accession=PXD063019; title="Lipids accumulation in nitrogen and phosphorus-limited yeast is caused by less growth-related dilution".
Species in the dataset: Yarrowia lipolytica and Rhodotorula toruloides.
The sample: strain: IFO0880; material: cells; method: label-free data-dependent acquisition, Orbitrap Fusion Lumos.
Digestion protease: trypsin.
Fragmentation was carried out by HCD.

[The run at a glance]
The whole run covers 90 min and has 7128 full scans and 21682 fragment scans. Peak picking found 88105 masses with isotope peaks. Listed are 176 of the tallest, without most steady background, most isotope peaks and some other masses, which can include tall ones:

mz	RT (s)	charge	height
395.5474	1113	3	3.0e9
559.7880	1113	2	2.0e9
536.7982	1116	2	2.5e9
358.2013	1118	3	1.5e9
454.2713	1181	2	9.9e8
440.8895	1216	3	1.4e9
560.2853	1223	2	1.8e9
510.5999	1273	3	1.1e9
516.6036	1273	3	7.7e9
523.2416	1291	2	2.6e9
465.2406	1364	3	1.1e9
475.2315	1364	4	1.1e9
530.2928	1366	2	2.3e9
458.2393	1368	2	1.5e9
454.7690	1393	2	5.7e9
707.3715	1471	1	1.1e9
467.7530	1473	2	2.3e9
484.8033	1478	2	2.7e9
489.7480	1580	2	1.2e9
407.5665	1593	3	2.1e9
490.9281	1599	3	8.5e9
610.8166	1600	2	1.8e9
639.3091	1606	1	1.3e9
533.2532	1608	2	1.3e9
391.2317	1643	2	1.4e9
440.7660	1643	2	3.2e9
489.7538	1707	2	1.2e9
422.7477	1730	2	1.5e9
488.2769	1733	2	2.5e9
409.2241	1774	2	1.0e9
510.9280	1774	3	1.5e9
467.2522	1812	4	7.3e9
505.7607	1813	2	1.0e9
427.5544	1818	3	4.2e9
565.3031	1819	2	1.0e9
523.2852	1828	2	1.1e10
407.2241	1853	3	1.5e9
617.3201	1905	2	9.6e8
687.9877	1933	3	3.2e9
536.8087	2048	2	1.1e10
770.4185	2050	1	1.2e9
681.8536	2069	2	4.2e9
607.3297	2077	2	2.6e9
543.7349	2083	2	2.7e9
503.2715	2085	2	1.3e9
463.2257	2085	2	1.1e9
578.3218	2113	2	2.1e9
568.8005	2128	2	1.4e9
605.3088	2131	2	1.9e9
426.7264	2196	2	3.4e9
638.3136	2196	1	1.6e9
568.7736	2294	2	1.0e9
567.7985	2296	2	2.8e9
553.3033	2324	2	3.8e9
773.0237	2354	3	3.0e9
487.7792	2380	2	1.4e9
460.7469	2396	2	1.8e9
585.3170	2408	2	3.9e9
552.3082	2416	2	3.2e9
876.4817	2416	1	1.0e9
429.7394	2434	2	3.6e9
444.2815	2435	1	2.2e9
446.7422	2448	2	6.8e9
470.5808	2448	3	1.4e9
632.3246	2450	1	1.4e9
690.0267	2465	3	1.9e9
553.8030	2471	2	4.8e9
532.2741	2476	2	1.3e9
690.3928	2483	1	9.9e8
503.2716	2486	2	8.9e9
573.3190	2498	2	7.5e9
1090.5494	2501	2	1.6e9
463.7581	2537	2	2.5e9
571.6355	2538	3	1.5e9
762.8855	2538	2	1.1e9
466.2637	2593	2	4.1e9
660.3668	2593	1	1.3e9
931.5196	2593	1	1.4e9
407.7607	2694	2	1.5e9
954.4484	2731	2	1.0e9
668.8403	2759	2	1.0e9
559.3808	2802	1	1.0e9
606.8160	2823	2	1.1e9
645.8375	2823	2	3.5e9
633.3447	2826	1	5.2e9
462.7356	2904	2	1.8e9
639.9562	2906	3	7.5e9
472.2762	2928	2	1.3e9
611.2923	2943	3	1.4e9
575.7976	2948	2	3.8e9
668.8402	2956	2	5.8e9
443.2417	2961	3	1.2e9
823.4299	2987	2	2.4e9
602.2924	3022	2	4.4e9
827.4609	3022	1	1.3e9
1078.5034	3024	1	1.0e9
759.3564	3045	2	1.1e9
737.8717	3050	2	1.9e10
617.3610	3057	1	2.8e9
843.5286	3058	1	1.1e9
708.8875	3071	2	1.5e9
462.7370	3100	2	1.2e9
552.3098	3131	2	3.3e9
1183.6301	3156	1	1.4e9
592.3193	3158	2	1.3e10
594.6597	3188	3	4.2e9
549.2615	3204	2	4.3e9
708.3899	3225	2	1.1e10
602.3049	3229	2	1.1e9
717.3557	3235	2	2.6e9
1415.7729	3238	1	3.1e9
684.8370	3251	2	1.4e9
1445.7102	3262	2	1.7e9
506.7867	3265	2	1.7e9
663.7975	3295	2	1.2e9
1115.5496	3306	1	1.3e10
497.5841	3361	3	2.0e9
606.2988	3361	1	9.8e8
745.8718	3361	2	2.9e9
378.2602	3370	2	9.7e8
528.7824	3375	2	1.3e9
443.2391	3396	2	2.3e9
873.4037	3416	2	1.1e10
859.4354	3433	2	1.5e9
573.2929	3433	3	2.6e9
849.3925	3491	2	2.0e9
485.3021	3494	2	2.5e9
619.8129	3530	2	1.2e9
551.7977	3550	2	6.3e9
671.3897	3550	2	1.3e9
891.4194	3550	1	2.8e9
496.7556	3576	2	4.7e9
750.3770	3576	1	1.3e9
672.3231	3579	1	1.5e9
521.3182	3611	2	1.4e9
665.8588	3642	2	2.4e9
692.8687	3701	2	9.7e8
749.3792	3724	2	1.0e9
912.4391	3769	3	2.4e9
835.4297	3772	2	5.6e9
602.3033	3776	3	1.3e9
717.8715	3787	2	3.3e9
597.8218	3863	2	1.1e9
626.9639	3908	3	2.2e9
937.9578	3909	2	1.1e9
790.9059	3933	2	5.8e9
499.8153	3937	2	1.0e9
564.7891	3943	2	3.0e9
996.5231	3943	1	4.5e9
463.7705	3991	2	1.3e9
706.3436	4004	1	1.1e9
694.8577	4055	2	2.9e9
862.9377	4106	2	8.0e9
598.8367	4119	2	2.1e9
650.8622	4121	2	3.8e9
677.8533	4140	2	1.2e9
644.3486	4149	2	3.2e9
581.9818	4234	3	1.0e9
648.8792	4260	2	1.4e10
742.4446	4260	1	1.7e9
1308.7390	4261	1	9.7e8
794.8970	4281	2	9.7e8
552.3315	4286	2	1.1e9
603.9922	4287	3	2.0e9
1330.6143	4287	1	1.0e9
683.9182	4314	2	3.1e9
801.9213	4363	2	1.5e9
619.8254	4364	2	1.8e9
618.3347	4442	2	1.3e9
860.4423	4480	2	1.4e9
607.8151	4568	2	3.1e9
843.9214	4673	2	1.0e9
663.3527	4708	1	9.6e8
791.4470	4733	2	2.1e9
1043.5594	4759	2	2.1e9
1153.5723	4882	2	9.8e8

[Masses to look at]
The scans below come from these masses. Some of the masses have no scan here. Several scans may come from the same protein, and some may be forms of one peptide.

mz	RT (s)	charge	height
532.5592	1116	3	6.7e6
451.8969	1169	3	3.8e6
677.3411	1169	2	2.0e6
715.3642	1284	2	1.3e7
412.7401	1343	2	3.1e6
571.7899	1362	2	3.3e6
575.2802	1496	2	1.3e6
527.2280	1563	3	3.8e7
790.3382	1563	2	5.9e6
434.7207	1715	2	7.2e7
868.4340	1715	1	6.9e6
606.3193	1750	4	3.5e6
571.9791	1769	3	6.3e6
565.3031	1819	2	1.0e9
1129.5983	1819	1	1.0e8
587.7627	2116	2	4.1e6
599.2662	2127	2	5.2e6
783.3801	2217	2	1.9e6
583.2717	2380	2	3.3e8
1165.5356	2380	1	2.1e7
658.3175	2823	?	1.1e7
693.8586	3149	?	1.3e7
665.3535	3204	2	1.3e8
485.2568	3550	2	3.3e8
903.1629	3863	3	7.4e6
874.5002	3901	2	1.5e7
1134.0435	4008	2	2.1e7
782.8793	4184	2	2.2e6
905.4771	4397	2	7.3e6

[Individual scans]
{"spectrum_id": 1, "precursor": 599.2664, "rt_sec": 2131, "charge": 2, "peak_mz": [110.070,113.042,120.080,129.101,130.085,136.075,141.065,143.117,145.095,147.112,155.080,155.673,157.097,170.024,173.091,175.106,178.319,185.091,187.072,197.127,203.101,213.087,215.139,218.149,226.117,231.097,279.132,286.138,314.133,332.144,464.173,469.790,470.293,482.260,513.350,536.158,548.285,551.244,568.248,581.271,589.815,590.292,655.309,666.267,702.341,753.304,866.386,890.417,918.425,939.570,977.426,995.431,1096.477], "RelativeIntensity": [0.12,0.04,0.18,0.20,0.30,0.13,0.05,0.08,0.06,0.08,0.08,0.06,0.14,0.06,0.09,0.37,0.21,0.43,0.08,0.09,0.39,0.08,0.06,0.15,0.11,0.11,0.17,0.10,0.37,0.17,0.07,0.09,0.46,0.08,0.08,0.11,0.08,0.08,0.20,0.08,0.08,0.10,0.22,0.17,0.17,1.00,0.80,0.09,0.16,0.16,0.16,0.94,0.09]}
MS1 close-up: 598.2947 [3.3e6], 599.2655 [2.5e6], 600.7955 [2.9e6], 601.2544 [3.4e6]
What it could be:
- TTEISDW(diox)DAK [fairly confident, 90%]
Peaks accounted for:
  147.112 y1 +K
  218.149 y2 +A
  551.244 y4 +W(diox)D
  666.267 y5 +D
  753.304 y6 +S
  866.386 y7 +I
  995.431 y8 +E
  1096.477 y9 +T
  203.101 b2 +TT
  332.144 b3 +E
  129.101 y1-H2O
  130.085 y1-NH3
  977.426 y8-H2O
  185.091 b2-H2O
  314.133 b3-H2O
  175.106 a2
  187.072 internal DA
  213.087 internal TE-H2O
  231.097 internal TE
  536.158 internal SDW(diox)D

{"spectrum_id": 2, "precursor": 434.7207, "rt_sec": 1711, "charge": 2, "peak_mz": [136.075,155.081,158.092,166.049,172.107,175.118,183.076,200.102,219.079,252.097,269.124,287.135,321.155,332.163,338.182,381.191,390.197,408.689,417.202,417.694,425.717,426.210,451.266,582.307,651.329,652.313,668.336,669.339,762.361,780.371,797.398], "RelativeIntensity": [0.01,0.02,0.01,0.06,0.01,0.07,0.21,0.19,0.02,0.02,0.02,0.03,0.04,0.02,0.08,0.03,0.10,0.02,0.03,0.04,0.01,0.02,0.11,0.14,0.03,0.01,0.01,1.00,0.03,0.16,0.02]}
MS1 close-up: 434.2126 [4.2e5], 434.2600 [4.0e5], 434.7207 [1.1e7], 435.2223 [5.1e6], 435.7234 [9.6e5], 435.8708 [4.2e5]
What it could be:
- AQSMLYR [confident, 99%]
Peaks accounted for:
  175.118 y1 +R
  338.182 y2 +Y
  451.266 y3 +L
  582.307 y4 +M
  669.339 y5 +S
  797.398 y6 +Q
  200.102 b2 +AQ
  287.135 b3 +S
  158.092 y1-NH3
  321.155 y2-NH3
  651.329 y5-H2O
  652.313 y5-NH3
  780.371 y6-NH3
  390.197 y6-H2O^2+
  183.076 b2-NH3
  269.124 b3-H2O
  172.107 a2
  425.717 prec-H2O^2+
  426.210 prec-NH3^2+
  219.079 internal SM
  332.163 internal SML
  136.075 Y immonium

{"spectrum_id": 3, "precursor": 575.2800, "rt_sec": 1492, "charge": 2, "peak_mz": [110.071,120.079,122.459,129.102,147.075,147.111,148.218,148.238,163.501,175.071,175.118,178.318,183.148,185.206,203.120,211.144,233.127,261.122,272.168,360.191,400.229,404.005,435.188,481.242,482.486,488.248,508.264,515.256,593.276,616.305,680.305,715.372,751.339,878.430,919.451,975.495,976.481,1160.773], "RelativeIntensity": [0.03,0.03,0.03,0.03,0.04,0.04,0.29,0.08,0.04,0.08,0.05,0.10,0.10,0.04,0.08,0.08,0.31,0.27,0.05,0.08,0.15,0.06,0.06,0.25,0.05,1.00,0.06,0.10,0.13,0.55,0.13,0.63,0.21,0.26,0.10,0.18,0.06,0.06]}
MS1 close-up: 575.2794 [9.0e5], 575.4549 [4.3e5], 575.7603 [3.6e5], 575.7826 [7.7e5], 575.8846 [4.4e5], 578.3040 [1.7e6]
What it could be:
- SSPYVTDQPR [confident, 99%]
Peaks accounted for:
  175.118 y1 +R
  272.168 y2 +P
  400.229 y3 +Q
  515.256 y4 +D
  616.305 y5 +T
  715.372 y6 +V
  878.430 y7 +Y
  975.495 y8 +P
  488.248 y8^2+
  175.071 b2 +SS
  435.188 b4 +PY
  147.075 a2
  233.127 internal PY-CO
  261.122 internal PY
  360.191 internal PYV

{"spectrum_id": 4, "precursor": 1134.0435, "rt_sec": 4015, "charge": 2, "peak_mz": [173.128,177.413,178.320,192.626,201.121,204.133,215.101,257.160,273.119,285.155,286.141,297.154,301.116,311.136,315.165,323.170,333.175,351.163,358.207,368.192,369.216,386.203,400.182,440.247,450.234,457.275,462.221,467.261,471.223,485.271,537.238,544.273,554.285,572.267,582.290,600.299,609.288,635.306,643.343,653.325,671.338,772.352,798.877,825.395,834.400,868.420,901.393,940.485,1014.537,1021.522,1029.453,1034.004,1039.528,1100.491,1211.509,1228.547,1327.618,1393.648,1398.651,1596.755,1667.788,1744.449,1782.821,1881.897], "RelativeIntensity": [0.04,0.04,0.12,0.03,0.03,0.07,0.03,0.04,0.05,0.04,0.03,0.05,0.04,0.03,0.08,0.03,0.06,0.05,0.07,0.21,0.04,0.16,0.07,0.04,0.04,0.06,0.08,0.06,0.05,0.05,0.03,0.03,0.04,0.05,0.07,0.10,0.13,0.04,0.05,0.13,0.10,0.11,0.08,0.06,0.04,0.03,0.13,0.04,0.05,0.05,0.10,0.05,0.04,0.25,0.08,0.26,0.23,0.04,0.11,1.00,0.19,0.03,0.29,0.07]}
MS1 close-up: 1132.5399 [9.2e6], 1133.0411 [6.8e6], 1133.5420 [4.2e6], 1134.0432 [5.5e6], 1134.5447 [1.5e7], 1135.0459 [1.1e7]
What it could be:
- SLGGAVDAPTAVQAQEYFEEGK [confident, 99%]
Peaks accounted for:
  204.133 y2 +GK
  333.175 y3 +E
  462.221 y4 +E
  609.288 y5 +F
  772.352 y6 +Y
  901.393 y7 +E
  1029.453 y8 +Q
  1100.491 y9 +A
  1228.547 y10 +Q
  1327.618 y11 +V
  1398.651 y12 +A
  1596.755 y14 +PT
  798.877 y14^2+
  1667.788 y15 +A
  834.400 y15^2+
  1782.821 y16 +D
  1881.897 y17 +V
  201.121 b2 +SL
  315.165 b4 +GG
  386.203 b5 +A
  485.271 b6 +V
  600.299 b7 +D
  671.338 b8 +A
  1211.509 y10-NH3
  825.395 y15-H2O^2+
  297.154 b4-H2O
  368.192 b5-H2O
  467.261 b6-H2O
  582.290 b7-H2O
  653.325 b8-H2O
  1021.522 b12-H2O
  173.128 a2
  358.207 a5
  457.275 a6
  643.343 a8
  215.101 internal VD
  285.155 internal GGAV
  286.141 internal AVD
  369.216 internal PTAV

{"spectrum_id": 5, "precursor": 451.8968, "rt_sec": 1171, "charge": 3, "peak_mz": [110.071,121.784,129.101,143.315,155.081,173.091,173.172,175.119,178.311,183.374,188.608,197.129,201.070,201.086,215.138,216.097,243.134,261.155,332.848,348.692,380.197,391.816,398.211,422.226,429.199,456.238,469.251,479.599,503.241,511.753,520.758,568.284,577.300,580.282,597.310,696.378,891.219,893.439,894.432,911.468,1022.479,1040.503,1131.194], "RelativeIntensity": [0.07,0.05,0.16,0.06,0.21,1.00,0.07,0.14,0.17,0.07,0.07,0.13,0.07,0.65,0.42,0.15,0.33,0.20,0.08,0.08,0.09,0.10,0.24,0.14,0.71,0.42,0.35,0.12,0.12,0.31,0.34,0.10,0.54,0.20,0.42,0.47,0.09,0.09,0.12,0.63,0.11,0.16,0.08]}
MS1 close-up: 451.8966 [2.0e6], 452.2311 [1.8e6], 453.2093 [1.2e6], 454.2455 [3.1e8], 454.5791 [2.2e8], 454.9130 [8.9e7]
What it could be:
- AELESQVQAHNK [confident, 99%]
Peaks accounted for:
  261.155 y2 +NK
  398.211 y3 +H
  469.251 y4 +A
  597.310 y5 +Q
  696.378 y6 +V
  348.692 y6^2+
  911.468 y8 +SQ
  456.238 y8^2+
  1040.503 y9 +E
  520.758 y9^2+
  577.300 y10^2+ +L
  201.086 b2 +AE
  129.101 y1-H2O
  580.282 y5-NH3
  894.432 y8-NH3
  511.753 y9-H2O^2+
  173.091 a2
  215.138 internal EL-CO
  216.097 internal SQ
  243.134 internal EL
  110.071 H immonium

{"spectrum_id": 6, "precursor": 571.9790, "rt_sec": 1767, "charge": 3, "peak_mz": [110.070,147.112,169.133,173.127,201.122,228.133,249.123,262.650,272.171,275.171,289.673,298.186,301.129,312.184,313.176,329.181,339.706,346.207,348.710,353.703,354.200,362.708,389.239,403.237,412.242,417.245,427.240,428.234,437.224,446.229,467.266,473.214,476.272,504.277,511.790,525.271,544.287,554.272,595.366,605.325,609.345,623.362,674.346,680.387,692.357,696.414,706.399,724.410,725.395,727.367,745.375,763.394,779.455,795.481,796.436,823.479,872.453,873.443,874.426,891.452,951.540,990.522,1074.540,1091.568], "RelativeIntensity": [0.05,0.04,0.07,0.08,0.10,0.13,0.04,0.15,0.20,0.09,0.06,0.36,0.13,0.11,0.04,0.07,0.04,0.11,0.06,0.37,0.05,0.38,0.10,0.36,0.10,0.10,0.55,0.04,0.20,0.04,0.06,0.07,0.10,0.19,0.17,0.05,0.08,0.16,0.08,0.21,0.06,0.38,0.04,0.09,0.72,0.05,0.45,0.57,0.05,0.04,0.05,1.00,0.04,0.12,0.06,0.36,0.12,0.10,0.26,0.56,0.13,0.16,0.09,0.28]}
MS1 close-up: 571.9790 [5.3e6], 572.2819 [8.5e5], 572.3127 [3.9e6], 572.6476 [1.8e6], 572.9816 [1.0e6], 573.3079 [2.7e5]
What it could be:
- GRVNPVTVQASTSAAGAK [confident, 99%]
Peaks accounted for:
  147.112 y1 +K
  275.171 y3 +GA
  346.207 y4 +A
  417.245 y5 +A
  504.277 y6 +S
  605.325 y7 +T
  692.357 y8 +S
  763.394 y9 +A
  891.452 y10 +Q
  446.229 y10^2+
  990.522 y11 +V
  1091.568 y12 +T
  427.240 b4
  262.650 b5^2+ +P
  623.362 b6 +V
  312.184 b6^2+
  724.410 b7 +T
  362.708 b7^2+
  823.479 b8 +V
  412.242 b8^2+
  951.540 b9 +Q
  476.272 b9^2+
  511.790 b10^2+ +A
  201.122 y2-NH3
  329.181 y4-NH3
  674.346 y8-H2O
  873.443 y10-H2O
  874.426 y10-NH3
  437.224 y10-H2O^2+
  1074.540 y12-NH3
  706.399 b7-H2O
  353.703 b7-H2O^2+
  403.237 b8-H2O^2+
  467.266 b9-H2O^2+
  595.366 a6
  696.414 a7
  795.481 a8
  228.133 internal VQ

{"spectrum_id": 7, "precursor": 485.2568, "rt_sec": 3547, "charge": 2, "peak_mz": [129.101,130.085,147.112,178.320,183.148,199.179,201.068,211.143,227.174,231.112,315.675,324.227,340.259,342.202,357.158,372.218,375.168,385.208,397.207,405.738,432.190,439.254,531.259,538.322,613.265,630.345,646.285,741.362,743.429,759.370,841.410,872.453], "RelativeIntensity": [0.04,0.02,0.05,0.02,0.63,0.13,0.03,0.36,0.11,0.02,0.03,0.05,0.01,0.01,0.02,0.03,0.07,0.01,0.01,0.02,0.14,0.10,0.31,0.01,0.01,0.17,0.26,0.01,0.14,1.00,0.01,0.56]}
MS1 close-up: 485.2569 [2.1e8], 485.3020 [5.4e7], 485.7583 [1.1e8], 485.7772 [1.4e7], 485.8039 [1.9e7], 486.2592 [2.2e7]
What it could be:
- PLLDVGC(nem)K [confident, 99%]
Peaks accounted for:
  147.112 y1 +K
  375.168 y2 +C(nem)
  432.190 y3 +G
  531.259 y4 +V
  646.285 y5 +D
  759.370 y6 +L
  872.453 y7 +L
  211.143 b2 +PL
  324.227 b3 +L
  439.254 b4 +D
  538.322 b5 +V
  129.101 y1-H2O
  130.085 y1-NH3
  357.158 y2-H2O
  741.362 y6-H2O
  183.148 a2
  199.179 internal LL-CO
  227.174 internal LL
  342.202 internal LLD
  385.208 internal LDVG

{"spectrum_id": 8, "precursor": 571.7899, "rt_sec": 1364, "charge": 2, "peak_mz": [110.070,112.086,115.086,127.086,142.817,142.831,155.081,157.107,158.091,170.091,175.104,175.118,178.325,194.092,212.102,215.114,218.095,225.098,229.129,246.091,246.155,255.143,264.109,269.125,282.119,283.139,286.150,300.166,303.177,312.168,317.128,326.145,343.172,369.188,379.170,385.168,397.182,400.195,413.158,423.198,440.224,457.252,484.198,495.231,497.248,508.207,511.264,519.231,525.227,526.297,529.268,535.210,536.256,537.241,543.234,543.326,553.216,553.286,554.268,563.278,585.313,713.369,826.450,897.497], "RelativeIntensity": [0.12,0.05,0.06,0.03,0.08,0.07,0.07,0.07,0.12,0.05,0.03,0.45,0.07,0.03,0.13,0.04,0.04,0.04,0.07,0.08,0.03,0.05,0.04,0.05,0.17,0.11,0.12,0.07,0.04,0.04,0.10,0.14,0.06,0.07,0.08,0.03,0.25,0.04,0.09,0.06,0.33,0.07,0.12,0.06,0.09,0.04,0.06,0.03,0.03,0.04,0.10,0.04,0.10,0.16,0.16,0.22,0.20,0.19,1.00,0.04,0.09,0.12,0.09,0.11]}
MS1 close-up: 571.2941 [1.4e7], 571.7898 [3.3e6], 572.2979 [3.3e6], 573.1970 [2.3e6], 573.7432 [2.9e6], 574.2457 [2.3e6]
What it could be:
- NMAIQSVHSR [leaning, 65%]
- something else [doubtful, 35%]
Peaks accounted for:
  175.118 y1 +R
  585.313 y5
  713.369 y6 +Q
  826.450 y7 +I
  897.497 y8 +A
  246.091 b2 +NM
  317.128 b3 +A
  157.107 y1-H2O
  158.091 y1-NH3
  218.095 a2
  563.278 prec-NH3^2+
  110.070 H immonium
  112.086 R-NH3 immonium

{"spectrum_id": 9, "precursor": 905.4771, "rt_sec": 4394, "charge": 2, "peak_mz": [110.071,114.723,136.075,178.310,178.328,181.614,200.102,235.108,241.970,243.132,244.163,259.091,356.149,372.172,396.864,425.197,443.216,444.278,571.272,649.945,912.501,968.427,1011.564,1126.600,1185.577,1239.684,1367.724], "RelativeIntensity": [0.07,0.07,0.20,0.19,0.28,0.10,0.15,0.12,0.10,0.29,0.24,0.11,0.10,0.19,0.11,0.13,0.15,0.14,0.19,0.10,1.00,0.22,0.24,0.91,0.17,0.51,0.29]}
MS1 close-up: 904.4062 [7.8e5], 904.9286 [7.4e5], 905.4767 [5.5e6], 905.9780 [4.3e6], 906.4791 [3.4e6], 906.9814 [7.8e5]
What it could be:
- LEEAQIDVPEEISLPK [confident, 99%]
Peaks accounted for:
  244.163 y2 +PK
  444.278 y4 +SL
  912.501 y8
  1011.564 y9 +V
  1126.600 y10 +D
  1239.684 y11 +I
  1367.724 y12 +Q
  243.132 b2 +LE
  372.172 b3 +E
  443.216 b4 +A
  571.272 b5 +Q
  425.197 b4-H2O
  200.102 internal AQ
  259.091 internal EE

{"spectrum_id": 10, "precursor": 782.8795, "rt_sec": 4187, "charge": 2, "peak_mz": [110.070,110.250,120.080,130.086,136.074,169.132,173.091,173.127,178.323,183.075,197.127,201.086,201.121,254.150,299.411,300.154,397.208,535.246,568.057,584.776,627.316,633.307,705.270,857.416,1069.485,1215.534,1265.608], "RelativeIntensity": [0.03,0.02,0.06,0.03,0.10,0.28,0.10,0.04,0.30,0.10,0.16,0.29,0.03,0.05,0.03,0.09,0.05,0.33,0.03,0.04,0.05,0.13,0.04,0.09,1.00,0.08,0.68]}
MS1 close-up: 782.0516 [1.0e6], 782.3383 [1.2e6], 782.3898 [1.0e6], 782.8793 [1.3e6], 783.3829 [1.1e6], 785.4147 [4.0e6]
What it could be:
- Q(deam)AVPVPDTEFDFAK [fairly confident, 90%]
Peaks accounted for:
  627.316 y5
  857.416 y7 +TE
  1069.485 y9 +PD
  535.246 y9^2+
  584.776 y10^2+ +V
  1265.608 y11 +P
  633.307 y11^2+
  201.086 b2 +Q(deam)A
  300.154 b3 +V
  397.208 b4 +P
  130.086 y1-NH3
  201.121 y2-NH3
  183.075 b2-H2O
  173.091 a2
  169.132 internal VP-CO
  197.127 internal VP
  705.270 internal PDTEFD
  120.080 F immonium

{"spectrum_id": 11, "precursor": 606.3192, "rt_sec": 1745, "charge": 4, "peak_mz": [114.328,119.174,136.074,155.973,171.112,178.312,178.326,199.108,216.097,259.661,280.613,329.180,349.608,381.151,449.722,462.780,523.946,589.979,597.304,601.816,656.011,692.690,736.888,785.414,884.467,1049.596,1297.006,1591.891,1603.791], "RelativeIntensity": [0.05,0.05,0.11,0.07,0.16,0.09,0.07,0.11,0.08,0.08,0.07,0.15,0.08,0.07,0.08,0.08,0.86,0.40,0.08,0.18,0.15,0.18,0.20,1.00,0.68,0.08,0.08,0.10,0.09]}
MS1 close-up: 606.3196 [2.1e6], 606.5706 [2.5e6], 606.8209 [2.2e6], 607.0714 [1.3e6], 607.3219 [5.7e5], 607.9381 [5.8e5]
What it could be:
- QSLQPTPTPPPRPSHAQTAPSAR [fairly confident, 90%]
Peaks accounted for:
  736.888 y14^2+
  785.414 y15^2+ +P
  523.946 y15^3+
  884.467 y17^2+ +PT
  589.979 y17^3+
  656.011 y19^3+ +PT
  216.097 b2 +QS
  329.180 b3 +L
  601.816 prec-H2O^4+
  171.112 internal PT-CO
  199.108 internal PT

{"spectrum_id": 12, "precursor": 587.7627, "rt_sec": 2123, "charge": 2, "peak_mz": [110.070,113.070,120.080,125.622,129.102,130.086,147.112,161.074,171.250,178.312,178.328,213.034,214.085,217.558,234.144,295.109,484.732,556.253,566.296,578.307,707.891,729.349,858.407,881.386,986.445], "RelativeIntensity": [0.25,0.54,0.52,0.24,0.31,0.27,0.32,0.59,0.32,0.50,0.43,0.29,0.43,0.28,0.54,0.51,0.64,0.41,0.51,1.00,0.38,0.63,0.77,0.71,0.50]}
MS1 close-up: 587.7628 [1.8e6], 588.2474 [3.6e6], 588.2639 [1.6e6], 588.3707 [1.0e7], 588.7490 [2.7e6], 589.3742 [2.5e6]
What it could be:
- GMQEYGFQSK [confident, 98%]
Peaks accounted for:
  147.112 y1 +K
  234.144 y2 +S
  566.296 y5 +GFQ
  729.349 y6 +Y
  858.407 y7 +E
  986.445 y8 +Q
  129.102 y1-H2O
  130.086 y1-NH3
  484.732 y8-H2O^2+
  161.074 a2
  120.080 F immonium

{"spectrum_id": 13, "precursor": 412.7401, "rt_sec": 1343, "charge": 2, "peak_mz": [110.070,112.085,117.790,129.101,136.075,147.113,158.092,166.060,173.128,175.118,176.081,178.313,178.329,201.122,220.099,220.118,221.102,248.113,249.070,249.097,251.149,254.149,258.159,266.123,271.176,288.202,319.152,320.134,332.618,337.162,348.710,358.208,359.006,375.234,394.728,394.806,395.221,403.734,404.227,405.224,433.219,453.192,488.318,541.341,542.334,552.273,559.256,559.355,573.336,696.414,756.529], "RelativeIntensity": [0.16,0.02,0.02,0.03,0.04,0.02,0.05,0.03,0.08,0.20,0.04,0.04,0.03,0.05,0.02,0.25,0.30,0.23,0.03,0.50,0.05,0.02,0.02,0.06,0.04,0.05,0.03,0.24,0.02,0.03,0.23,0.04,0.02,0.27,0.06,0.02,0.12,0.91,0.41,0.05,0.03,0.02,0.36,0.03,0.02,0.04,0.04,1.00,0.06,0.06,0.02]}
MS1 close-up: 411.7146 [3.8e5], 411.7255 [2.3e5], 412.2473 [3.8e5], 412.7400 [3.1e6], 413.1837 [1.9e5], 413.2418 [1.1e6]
What it could be:
- QHALSLR [confident, 99%]
Peaks accounted for:
  175.118 y1 +R
  288.202 y2 +L
  375.234 y3 +S
  488.318 y4 +L
  559.355 y5 +A
  696.414 y6 +H
  348.710 y6^2+
  266.123 b2 +QH
  337.162 b3 +A
  158.092 y1-NH3
  271.176 y2-NH3
  358.208 y3-NH3
  541.341 y5-H2O
  542.334 y5-NH3
  248.113 b2-H2O
  249.097 b2-NH3
  319.152 b3-H2O
  320.134 b3-NH3
  433.219 b4-NH3
  403.734 prec-H2O^2+
  404.227 prec-NH3^2+
  173.128 internal LS-CO
  201.122 internal LS
  110.070 H immonium
  112.085 R-NH3 immonium

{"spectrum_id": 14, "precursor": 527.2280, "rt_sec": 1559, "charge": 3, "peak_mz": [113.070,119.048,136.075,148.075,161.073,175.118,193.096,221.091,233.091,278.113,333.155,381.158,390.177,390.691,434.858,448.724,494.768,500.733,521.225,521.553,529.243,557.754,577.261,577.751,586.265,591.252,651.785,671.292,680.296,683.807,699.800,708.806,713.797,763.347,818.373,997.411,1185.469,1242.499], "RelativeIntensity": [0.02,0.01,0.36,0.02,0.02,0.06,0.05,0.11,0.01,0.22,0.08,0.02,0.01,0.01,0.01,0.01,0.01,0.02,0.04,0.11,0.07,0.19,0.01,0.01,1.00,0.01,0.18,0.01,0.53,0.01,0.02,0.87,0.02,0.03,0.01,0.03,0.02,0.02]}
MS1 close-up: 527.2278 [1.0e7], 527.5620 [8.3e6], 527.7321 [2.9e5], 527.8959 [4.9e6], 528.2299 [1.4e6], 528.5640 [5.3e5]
What it could be:
- YGGMGGGGYGGGRYDR [confident, 99%]
Peaks accounted for:
  175.118 y1 +R
  390.691 y7^2+
  500.733 y9^2+ +GY
  529.243 y10^2+ +G
  557.754 y11^2+ +G
  586.265 y12^2+ +G
  651.785 y13^2+ +M
  434.858 y13^3+
  680.296 y14^2+ +G
  708.806 y15^2+ +G
  221.091 b2 +YG
  278.113 b3 +G
  763.347 y7-NH3
  577.261 y12-H2O^2+
  577.751 y12-NH3^2+
  671.292 y14-H2O^2+
  699.800 y15-H2O^2+
  193.096 a2
  521.225 prec-H2O^3+
  521.553 prec-NH3^3+
  136.075 Y immonium

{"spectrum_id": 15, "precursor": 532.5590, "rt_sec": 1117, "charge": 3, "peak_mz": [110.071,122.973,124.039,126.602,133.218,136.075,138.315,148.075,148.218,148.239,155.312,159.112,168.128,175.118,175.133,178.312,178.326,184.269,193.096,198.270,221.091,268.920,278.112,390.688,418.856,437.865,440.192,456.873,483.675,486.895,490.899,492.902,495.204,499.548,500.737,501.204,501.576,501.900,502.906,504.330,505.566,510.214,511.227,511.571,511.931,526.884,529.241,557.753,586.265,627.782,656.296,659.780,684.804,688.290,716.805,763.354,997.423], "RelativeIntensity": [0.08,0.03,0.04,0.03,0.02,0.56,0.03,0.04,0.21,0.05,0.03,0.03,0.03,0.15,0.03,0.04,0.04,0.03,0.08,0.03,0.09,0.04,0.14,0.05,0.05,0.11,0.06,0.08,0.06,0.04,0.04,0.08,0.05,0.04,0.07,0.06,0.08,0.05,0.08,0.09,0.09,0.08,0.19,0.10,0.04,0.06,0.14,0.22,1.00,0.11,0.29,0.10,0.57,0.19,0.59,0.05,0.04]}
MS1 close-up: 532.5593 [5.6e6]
Compared with scan 14, this peptide measures about 15.99 Da heavier. Recurring here: that scan's b2, b3, y1, y7^2+, y9^2+, y10^2+, y11^2+ and y12^2+. Moved by the same mass, divided by the ion's charge: scan 14's y13^2+ to 659.780, y13^3+ to 440.192, y14^2+ to 688.290, y15^2+ to 716.805.
What it could be:
- YGGM(ox)GGGGYGGGRYDR [confident, 99%]
Peaks accounted for:
  175.118 y1 +R
  390.688 y7^2+
  500.737 y9^2+ +GY
  529.241 y10^2+ +G
  557.753 y11^2+ +G
  586.265 y12^2+ +G
  659.780 y13^2+ +M(ox)
  440.192 y13^3+
  688.290 y14^2+ +G
  716.805 y15^2+ +G
  221.091 b2 +YG
  278.112 b3 +G
  763.354 y7-NH3
  627.782 y13-CH4SO^2+
  656.296 y14-CH4SO^2+
  684.804 y15-CH4SO^2+
  193.096 a2
  511.227 prec-CH4SO^3+
  526.884 prec-NH3^3+
  136.075 Y immonium

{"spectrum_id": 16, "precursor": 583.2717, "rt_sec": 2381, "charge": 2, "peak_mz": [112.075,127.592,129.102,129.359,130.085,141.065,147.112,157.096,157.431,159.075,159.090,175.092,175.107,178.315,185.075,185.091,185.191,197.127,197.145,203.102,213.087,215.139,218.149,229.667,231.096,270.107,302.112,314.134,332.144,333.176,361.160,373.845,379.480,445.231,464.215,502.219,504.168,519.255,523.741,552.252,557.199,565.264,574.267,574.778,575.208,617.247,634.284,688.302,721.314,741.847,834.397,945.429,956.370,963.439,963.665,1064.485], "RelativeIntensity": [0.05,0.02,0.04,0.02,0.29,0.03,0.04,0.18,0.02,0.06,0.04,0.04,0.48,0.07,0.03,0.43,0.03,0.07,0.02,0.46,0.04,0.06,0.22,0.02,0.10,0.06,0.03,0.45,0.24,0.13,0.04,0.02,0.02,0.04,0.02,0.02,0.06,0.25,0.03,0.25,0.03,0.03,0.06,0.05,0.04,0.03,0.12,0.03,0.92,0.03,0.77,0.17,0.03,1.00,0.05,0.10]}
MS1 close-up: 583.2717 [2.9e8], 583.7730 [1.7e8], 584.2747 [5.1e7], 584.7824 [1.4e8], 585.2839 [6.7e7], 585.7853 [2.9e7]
Relative to scan 1, the neutral mass is about 31.99 Da lighter. Recurring here: that scan's b2, b3, y1 and y2. Moved by the same mass: that scan's y4 to 519.255, y5 to 634.284, y6 to 721.314, y7 to 834.397, y8 to 963.439.
What it could be:
- TTEISDWDAK [confident, 99%]
Peaks accounted for:
  147.112 y1 +K
  218.149 y2 +A
  333.176 y3 +D
  519.255 y4 +W
  634.284 y5 +D
  721.314 y6 +S
  361.160 y6^2+
  834.397 y7 +I
  963.439 y8 +E
  1064.485 y9 +T
  203.102 b2 +TT
  332.144 b3 +E
  445.231 b4 +I
  129.102 y1-H2O
  130.085 y1-NH3
  945.429 y8-H2O
  523.741 y9-H2O^2+
  185.091 b2-H2O
  314.134 b3-H2O
  175.107 a2
  574.267 prec-H2O^2+
  213.087 internal TE-H2O
  231.096 internal TE
  302.112 internal DW
  504.168 internal SDWD
  159.090 W immonium

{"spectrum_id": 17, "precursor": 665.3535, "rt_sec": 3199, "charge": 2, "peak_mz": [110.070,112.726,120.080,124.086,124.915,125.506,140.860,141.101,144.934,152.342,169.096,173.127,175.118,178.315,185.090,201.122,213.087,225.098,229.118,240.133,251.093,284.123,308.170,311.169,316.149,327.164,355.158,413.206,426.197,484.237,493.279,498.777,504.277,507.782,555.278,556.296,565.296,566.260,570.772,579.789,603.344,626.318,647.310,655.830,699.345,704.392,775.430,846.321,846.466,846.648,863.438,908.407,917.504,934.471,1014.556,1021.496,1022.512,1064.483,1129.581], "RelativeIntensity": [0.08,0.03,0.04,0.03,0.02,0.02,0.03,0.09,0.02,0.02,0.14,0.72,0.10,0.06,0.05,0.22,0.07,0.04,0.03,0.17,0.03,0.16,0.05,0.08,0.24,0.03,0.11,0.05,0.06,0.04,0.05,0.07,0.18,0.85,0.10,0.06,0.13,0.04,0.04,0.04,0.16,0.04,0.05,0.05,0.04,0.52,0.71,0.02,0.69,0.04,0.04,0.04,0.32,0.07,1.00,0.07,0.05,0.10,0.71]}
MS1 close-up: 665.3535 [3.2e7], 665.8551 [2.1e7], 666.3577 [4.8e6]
What it could be:
- SIDPAAATVSLER [confident, 99%]
Peaks accounted for:
  175.118 y1 +R
  504.277 y4 +SLE
  603.344 y5 +V
  704.392 y6 +T
  775.430 y7 +A
  846.466 y8 +A
  917.504 y9 +A
  1014.556 y10 +P
  507.782 y10^2+
  1129.581 y11 +D
  565.296 y11^2+
  201.122 b2 +SI
  316.149 b3 +D
  413.206 b4 +P
  484.237 b5 +A
  555.278 b6 +A
  626.318 b7 +A
  498.777 y10-H2O^2+
  556.296 y11-H2O^2+
  173.127 a2
  141.101 internal PA-CO
  169.096 internal PA
  185.090 internal DP-CO
  213.087 internal DP
  229.118 internal ID
  240.133 internal PAA
  284.123 internal DPA
  311.169 internal PAAA
  355.158 internal DPAA

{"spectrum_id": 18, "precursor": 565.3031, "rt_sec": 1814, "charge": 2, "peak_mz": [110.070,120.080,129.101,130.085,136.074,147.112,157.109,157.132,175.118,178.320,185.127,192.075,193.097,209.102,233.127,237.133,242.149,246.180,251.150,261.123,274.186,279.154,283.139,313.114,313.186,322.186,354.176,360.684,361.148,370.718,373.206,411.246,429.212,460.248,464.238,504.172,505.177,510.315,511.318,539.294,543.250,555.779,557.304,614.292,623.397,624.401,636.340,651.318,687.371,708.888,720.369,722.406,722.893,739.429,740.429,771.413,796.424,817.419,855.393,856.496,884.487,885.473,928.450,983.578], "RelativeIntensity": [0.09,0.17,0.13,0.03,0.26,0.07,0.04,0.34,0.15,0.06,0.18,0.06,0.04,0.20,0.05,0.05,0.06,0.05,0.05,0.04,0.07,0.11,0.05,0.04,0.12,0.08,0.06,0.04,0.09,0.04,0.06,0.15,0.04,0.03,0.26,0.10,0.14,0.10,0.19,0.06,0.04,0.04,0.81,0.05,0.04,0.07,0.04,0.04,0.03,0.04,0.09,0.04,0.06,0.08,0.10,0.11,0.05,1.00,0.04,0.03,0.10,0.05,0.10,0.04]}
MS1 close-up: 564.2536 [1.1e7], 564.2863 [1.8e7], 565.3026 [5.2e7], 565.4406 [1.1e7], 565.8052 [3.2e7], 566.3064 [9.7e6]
What it could be:
- ALQPYPGGAAGK [confident, 99%]
Peaks accounted for:
  147.112 y1 +K
  460.248 y6
  557.304 y7 +P
  279.154 y7^2+
  720.369 y8 +Y
  360.684 y8^2+
  817.419 y9 +P
  185.127 b2 +AL
  313.186 b3 +Q
  129.101 y1-H2O
  130.085 y1-NH3
  928.450 y10-NH3
  157.132 a2
  233.127 internal PY-CO
  242.149 internal LQ
  261.123 internal PY
  283.139 internal PGGA
  354.176 internal PGGAA
  543.250 internal PYPGGA
  136.074 Y immonium

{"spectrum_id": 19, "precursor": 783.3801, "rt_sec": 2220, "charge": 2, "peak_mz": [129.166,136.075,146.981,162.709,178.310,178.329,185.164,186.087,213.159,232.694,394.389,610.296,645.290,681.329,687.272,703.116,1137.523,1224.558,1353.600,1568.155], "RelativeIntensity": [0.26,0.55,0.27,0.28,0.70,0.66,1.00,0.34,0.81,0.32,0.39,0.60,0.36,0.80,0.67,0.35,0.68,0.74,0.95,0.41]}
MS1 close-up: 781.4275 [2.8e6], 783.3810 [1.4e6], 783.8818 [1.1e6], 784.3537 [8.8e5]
What it could be:
- IVESGGDNLAANYSR [fairly confident, 90%]
Peaks accounted for:
  610.296 y5
  681.329 y6 +A
  1137.523 y11
  1224.558 y12 +S
  1353.600 y13 +E
  213.159 b2 +IV
  185.164 a2
  186.087 internal AN
  136.075 Y immonium

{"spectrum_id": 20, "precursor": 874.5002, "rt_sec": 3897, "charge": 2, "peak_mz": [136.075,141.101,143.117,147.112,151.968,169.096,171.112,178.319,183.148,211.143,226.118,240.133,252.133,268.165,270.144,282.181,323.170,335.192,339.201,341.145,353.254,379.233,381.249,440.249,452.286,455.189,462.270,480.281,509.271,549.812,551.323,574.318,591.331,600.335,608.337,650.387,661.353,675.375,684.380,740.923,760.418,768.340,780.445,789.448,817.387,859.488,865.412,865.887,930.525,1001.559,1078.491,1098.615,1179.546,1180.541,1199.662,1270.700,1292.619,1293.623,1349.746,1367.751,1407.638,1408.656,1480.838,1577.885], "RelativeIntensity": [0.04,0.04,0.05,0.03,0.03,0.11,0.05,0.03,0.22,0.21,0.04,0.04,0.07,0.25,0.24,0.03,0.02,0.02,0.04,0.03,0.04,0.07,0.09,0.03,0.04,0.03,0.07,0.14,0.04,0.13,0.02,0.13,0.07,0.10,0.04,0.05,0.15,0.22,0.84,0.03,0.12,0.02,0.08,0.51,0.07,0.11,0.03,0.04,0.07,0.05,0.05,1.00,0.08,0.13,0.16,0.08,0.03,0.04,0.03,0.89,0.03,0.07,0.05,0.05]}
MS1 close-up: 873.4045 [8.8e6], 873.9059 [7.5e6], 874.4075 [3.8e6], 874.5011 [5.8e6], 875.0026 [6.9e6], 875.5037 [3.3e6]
What it could be:
- AVPLPATPAAVVSPAASTK [confident, 99%]
Peaks accounted for:
  147.112 y1 +K
  335.192 y3 +ST
  574.318 y6 +PAA
  661.353 y7 +S
  760.418 y8 +V
  859.488 y9 +V
  930.525 y10 +A
  1001.559 y11 +A
  1098.615 y12 +P
  549.812 y12^2+
  1199.662 y13 +T
  600.335 y13^2+
  1270.700 y14 +A
  1367.751 y15 +P
  684.380 y15^2+
  1480.838 y16 +L
  740.923 y16^2+
  1577.885 y17 +P
  789.448 y17^2+
  171.112 b2 +AV
  268.165 b3 +P
  381.249 b4 +L
  650.387 b7 +PAT
  591.331 y13-H2O^2+
  1349.746 y15-H2O
  675.375 y15-H2O^2+
  780.445 y17-H2O^2+
  143.117 a2
  353.254 a4
  141.101 internal PA-CO
  169.096 internal PA
  183.148 internal PL-CO
  211.143 internal PL
  240.133 internal PAA
  252.133 internal PAT-H2O
  270.144 internal PAT
  282.181 internal LPA
  339.201 internal PAAV
  379.233 internal PLPA
  480.281 internal PLPAT
  509.271 internal PATPAA

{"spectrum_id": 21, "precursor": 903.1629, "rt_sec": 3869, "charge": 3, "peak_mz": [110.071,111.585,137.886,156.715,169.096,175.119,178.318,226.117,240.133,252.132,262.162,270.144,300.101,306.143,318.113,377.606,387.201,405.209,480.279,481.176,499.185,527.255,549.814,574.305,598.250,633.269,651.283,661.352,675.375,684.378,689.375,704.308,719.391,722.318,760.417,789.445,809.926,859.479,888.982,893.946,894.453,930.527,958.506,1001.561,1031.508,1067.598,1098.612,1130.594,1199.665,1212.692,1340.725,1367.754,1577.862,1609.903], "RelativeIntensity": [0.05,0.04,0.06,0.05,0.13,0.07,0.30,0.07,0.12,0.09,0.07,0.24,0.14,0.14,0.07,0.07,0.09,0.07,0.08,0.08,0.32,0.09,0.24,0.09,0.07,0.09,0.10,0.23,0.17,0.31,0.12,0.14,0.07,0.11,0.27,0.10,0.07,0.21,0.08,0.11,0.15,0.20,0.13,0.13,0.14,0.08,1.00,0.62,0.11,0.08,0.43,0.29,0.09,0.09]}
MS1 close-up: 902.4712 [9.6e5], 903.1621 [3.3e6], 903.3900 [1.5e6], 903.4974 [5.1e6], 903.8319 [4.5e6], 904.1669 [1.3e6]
Relative to scan 20, this peptide measures about 959.48 Da heavier. Shared peaks include that scan's y11, y12, y12^2+, y13, y15, y15^2+, y17 and y17^2+. Moved by the same mass: scan 20's b2 to 1130.594 (b13 here), b4 to 1340.725 (b15 here).
What it could be:
- TAPTAPAAHAAAVPLPATPAAVVSPAASTK [fairly confident, 90%]
Peaks accounted for:
  661.352 y7
  760.417 y8 +V
  859.479 y9 +V
  930.527 y10 +A
  1001.561 y11 +A
  1098.612 y12 +P
  549.814 y12^2+
  1199.665 y13 +T
  1367.754 y15 +PA
  684.378 y15^2+
  1577.862 y17 +PL
  789.445 y17^2+
  270.144 b3 +TAP
  1031.508 b12
  1130.594 b13 +V
  1340.725 b15 +PL
  719.391 b16^2+ +P
  1067.598 b24^2+
  675.375 y15-H2O^2+
  252.132 b3-H2O
  169.096 internal AP
  240.133 internal APA
  480.279 internal PLPAT
  110.071 H immonium

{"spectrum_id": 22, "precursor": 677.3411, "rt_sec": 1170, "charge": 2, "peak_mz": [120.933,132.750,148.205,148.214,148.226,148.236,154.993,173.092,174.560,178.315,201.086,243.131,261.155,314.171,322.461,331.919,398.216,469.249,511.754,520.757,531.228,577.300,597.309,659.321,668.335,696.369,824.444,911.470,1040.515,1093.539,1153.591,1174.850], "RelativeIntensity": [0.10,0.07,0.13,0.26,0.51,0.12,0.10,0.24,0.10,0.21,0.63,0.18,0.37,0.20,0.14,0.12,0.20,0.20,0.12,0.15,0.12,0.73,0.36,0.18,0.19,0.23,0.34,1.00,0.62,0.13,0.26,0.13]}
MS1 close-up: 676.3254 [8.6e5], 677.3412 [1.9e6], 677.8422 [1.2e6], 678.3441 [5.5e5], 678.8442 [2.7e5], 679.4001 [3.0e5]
Same neutral mass as scan 5, in a different charge state and at about the same time. Shared peaks include that scan's y3, y4, y5, y6, y8, y9, y9^2+ and y10^2+.
What it could be:
- AELESQVQAHNK [confident, 99%]
Peaks accounted for:
  261.155 y2 +NK
  398.216 y3 +H
  469.249 y4 +A
  597.309 y5 +Q
  696.369 y6 +V
  824.444 y7 +Q
  911.470 y8 +S
  1040.515 y9 +E
  520.757 y9^2+
  1153.591 y10 +L
  577.300 y10^2+
  201.086 b2 +AE
  314.171 b3 +L
  1093.539 b10
  511.754 y9-H2O^2+
  173.092 a2
  668.335 prec-H2O^2+
  243.131 internal EL

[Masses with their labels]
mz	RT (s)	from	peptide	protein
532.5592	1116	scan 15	YGGM(ox)GGGGYGGGRYDR	BY PROTMAP: gi|472583760|gb|EMS21384.1| G2/M transition checkpoint protein Sum2 [Rhodosporidium toruloides NP11] gi|647402178|emb|CDR48458.1| RHTO0S18e00496g1_1 [Rhodosporidium toruloides] (A0A0K3C9P0)
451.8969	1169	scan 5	AELESQVQAHNK	BY PROTMAP: gi|472583799|gb|EMS21423.1| epidermal growth factor receptor substrate 15 [Rhodosporidium toruloides NP11] gi|647402217|emb|CDR48498.1| RHTO0S18e01376g1_1 [Rhodosporidium toruloides] (A0A0K3CD12)
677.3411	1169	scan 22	AELESQVQAHNK	BY PROTMAP: gi|472583799|gb|EMS21423.1| epidermal growth factor receptor substrate 15 [Rhodosporidium toruloides NP11] gi|647402217|emb|CDR48498.1| RHTO0S18e01376g1_1 [Rhodosporidium toruloides] (A0A0K3CD12)
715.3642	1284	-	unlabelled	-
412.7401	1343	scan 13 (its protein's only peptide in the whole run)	QHALSLR	t-SNARE coiled-coil homology domain-containing protein (A0A0K3CIQ7) (rests on one peptide)
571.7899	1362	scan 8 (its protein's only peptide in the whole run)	NMAIQSVHSR (uncertain)	Proteophosphoglycan ppg4 (A0A0K3CKG1), if the peptide is right (rests on one peptide)
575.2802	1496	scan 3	SSPYVTDQPR	Sorting nexin-3 (A0A0K3CCS2)
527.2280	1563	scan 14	YGGMGGGGYGGGRYDR	BY PROTMAP: gi|472583760|gb|EMS21384.1| G2/M transition checkpoint protein Sum2 [Rhodosporidium toruloides NP11] gi|647402178|emb|CDR48458.1| RHTO0S18e00496g1_1 [Rhodosporidium toruloides] (A0A0K3C9P0)
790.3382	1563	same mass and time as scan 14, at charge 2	YGGMGGGGYGGGRYDR	BY PROTMAP: gi|472583760|gb|EMS21384.1| G2/M transition checkpoint protein Sum2 [Rhodosporidium toruloides NP11] gi|647402178|emb|CDR48458.1| RHTO0S18e00496g1_1 [Rhodosporidium toruloides] (A0A0K3C9P0)
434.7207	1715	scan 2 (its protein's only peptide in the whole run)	AQSMLYR	Pre-mRNA-splicing factor ISY1 (A0A061AIR9) (rests on one peptide)
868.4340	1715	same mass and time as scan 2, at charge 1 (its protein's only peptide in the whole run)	AQSMLYR	Pre-mRNA-splicing factor ISY1 (A0A061AIR9) (rests on one peptide)
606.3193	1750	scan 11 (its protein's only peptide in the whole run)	QSLQPTPTPPPRPSHAQTAPSAR	Proteophosphoglycan ppg4 (A0A0K3CMV7) (rests on one peptide)
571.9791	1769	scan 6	GRVNPVTVQASTSAAGAK	Sorting nexin-3 (A0A0K3CCS2)
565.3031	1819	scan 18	ALQPYPGGAAGK	BY PROTMAP: gi|472583760|gb|EMS21384.1| G2/M transition checkpoint protein Sum2 [Rhodosporidium toruloides NP11] gi|647402178|emb|CDR48458.1| RHTO0S18e00496g1_1 [Rhodosporidium toruloides] (A0A0K3C9P0)
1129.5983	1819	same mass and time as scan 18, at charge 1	ALQPYPGGAAGK	BY PROTMAP: gi|472583760|gb|EMS21384.1| G2/M transition checkpoint protein Sum2 [Rhodosporidium toruloides NP11] gi|647402178|emb|CDR48458.1| RHTO0S18e00496g1_1 [Rhodosporidium toruloides] (A0A0K3C9P0)
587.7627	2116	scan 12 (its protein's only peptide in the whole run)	GMQEYGFQSK	BY PROTMAP: gi|647397490|emb|CDR40527.1| RHTO0S05e04566g1_1 [Rhodosporidium toruloides] (A0A0K3CK21) (rests on one peptide)
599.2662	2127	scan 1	TTEISDW(diox)DAK	E3 ubiquitin ligase complex SCF subunit (A0A511KBS7)
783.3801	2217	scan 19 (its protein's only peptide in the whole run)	IVESGGDNLAANYSR	P-loop containing nucleoside triphosphate hydrolase protein (A0A2S9ZY75) (rests on one peptide)
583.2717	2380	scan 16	TTEISDWDAK	E3 ubiquitin ligase complex SCF subunit (A0A511KBS7)
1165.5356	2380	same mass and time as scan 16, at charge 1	TTEISDWDAK	E3 ubiquitin ligase complex SCF subunit (A0A511KBS7)
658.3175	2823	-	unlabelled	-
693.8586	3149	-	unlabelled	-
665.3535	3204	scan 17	SIDPAAATVSLER	BY PROTMAP: gi|472583760|gb|EMS21384.1| G2/M transition checkpoint protein Sum2 [Rhodosporidium toruloides NP11] gi|647402178|emb|CDR48458.1| RHTO0S18e00496g1_1 [Rhodosporidium toruloides] (A0A0K3C9P0)
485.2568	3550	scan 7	PLLDVGC(nem)K	E3 ubiquitin ligase complex SCF subunit (A0A511KBS7)
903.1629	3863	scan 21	TAPTAPAAHAAAVPLPATPAAVVSPAASTK	BY PROTMAP: gi|472583799|gb|EMS21423.1| epidermal growth factor receptor substrate 15 [Rhodosporidium toruloides NP11] gi|647402217|emb|CDR48498.1| RHTO0S18e01376g1_1 [Rhodosporidium toruloides] (A0A0K3CD12)
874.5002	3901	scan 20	AVPLPATPAAVVSPAASTK	BY PROTMAP: gi|472583799|gb|EMS21423.1| epidermal growth factor receptor substrate 15 [Rhodosporidium toruloides NP11] gi|647402217|emb|CDR48498.1| RHTO0S18e01376g1_1 [Rhodosporidium toruloides] (A0A0K3CD12)
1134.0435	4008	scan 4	SLGGAVDAPTAVQAQEYFEEGK	Serine/arginine repetitive matrix protein 2 (A0A0K3CCC7)
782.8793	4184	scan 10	Q(deam)AVPVPDTEFDFAK	BY PROTMAP: gi|472583760|gb|EMS21384.1| G2/M transition checkpoint protein Sum2 [Rhodosporidium toruloides NP11] gi|647402178|emb|CDR48458.1| RHTO0S18e00496g1_1 [Rhodosporidium toruloides] (A0A0K3C9P0)
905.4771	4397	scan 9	LEEAQIDVPEEISLPK	Serine/arginine repetitive matrix protein 2 (A0A0K3CCC7)

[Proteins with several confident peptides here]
- Scans 1, 7 and 16: 2 peptides of E3 ubiquitin ligase complex SCF subunit (Rt10032_c02g0881, A0A511KBS7). These scans cover residues 113-122 and 145-152 of its 194 residues.
- Scans 3 and 6: 2 peptides of Sorting nexin-3 (FGENESH: predicted gene_4.9, A0A0K3CCS2). These scans cover residues 51-60 and 79-96 of its 241 residues.
- Scans 4 and 9: 2 peptides of Serine/arginine repetitive matrix protein 2 (FGENESH: predicted gene_4.200, A0A0K3CCC7). These scans cover residues 171-186 and 192-213 of its 244 residues.
- Scans 5, 20, 21 and 22: 3 peptides of BY PROTMAP: gi|472583799|gb|EMS21423.1| epidermal growth factor receptor substrate 15 [Rhodosporidium toruloides NP11] gi|647402217|emb|CDR48498.1| RHTO0S18e01376g1_1 [Rhodosporidium toruloides] (FGENESH: predicted gene_4.77, A0A0K3CD12). These scans cover residues 567-578 and 736-765 of its 1438 residues.
- Scans 10, 14, 15, 17 and 18: 4 peptides of BY PROTMAP: gi|472583760|gb|EMS21384.1| G2/M transition checkpoint protein Sum2 [Rhodosporidium toruloides NP11] gi|647402178|emb|CDR48458.1| RHTO0S18e00496g1_1 [Rhodosporidium toruloides] (FGENESH: predicted gene_4.111, A0A0K3C9P0). These scans cover residues 26-38, 347-372 and 451-466 of its 539 residues.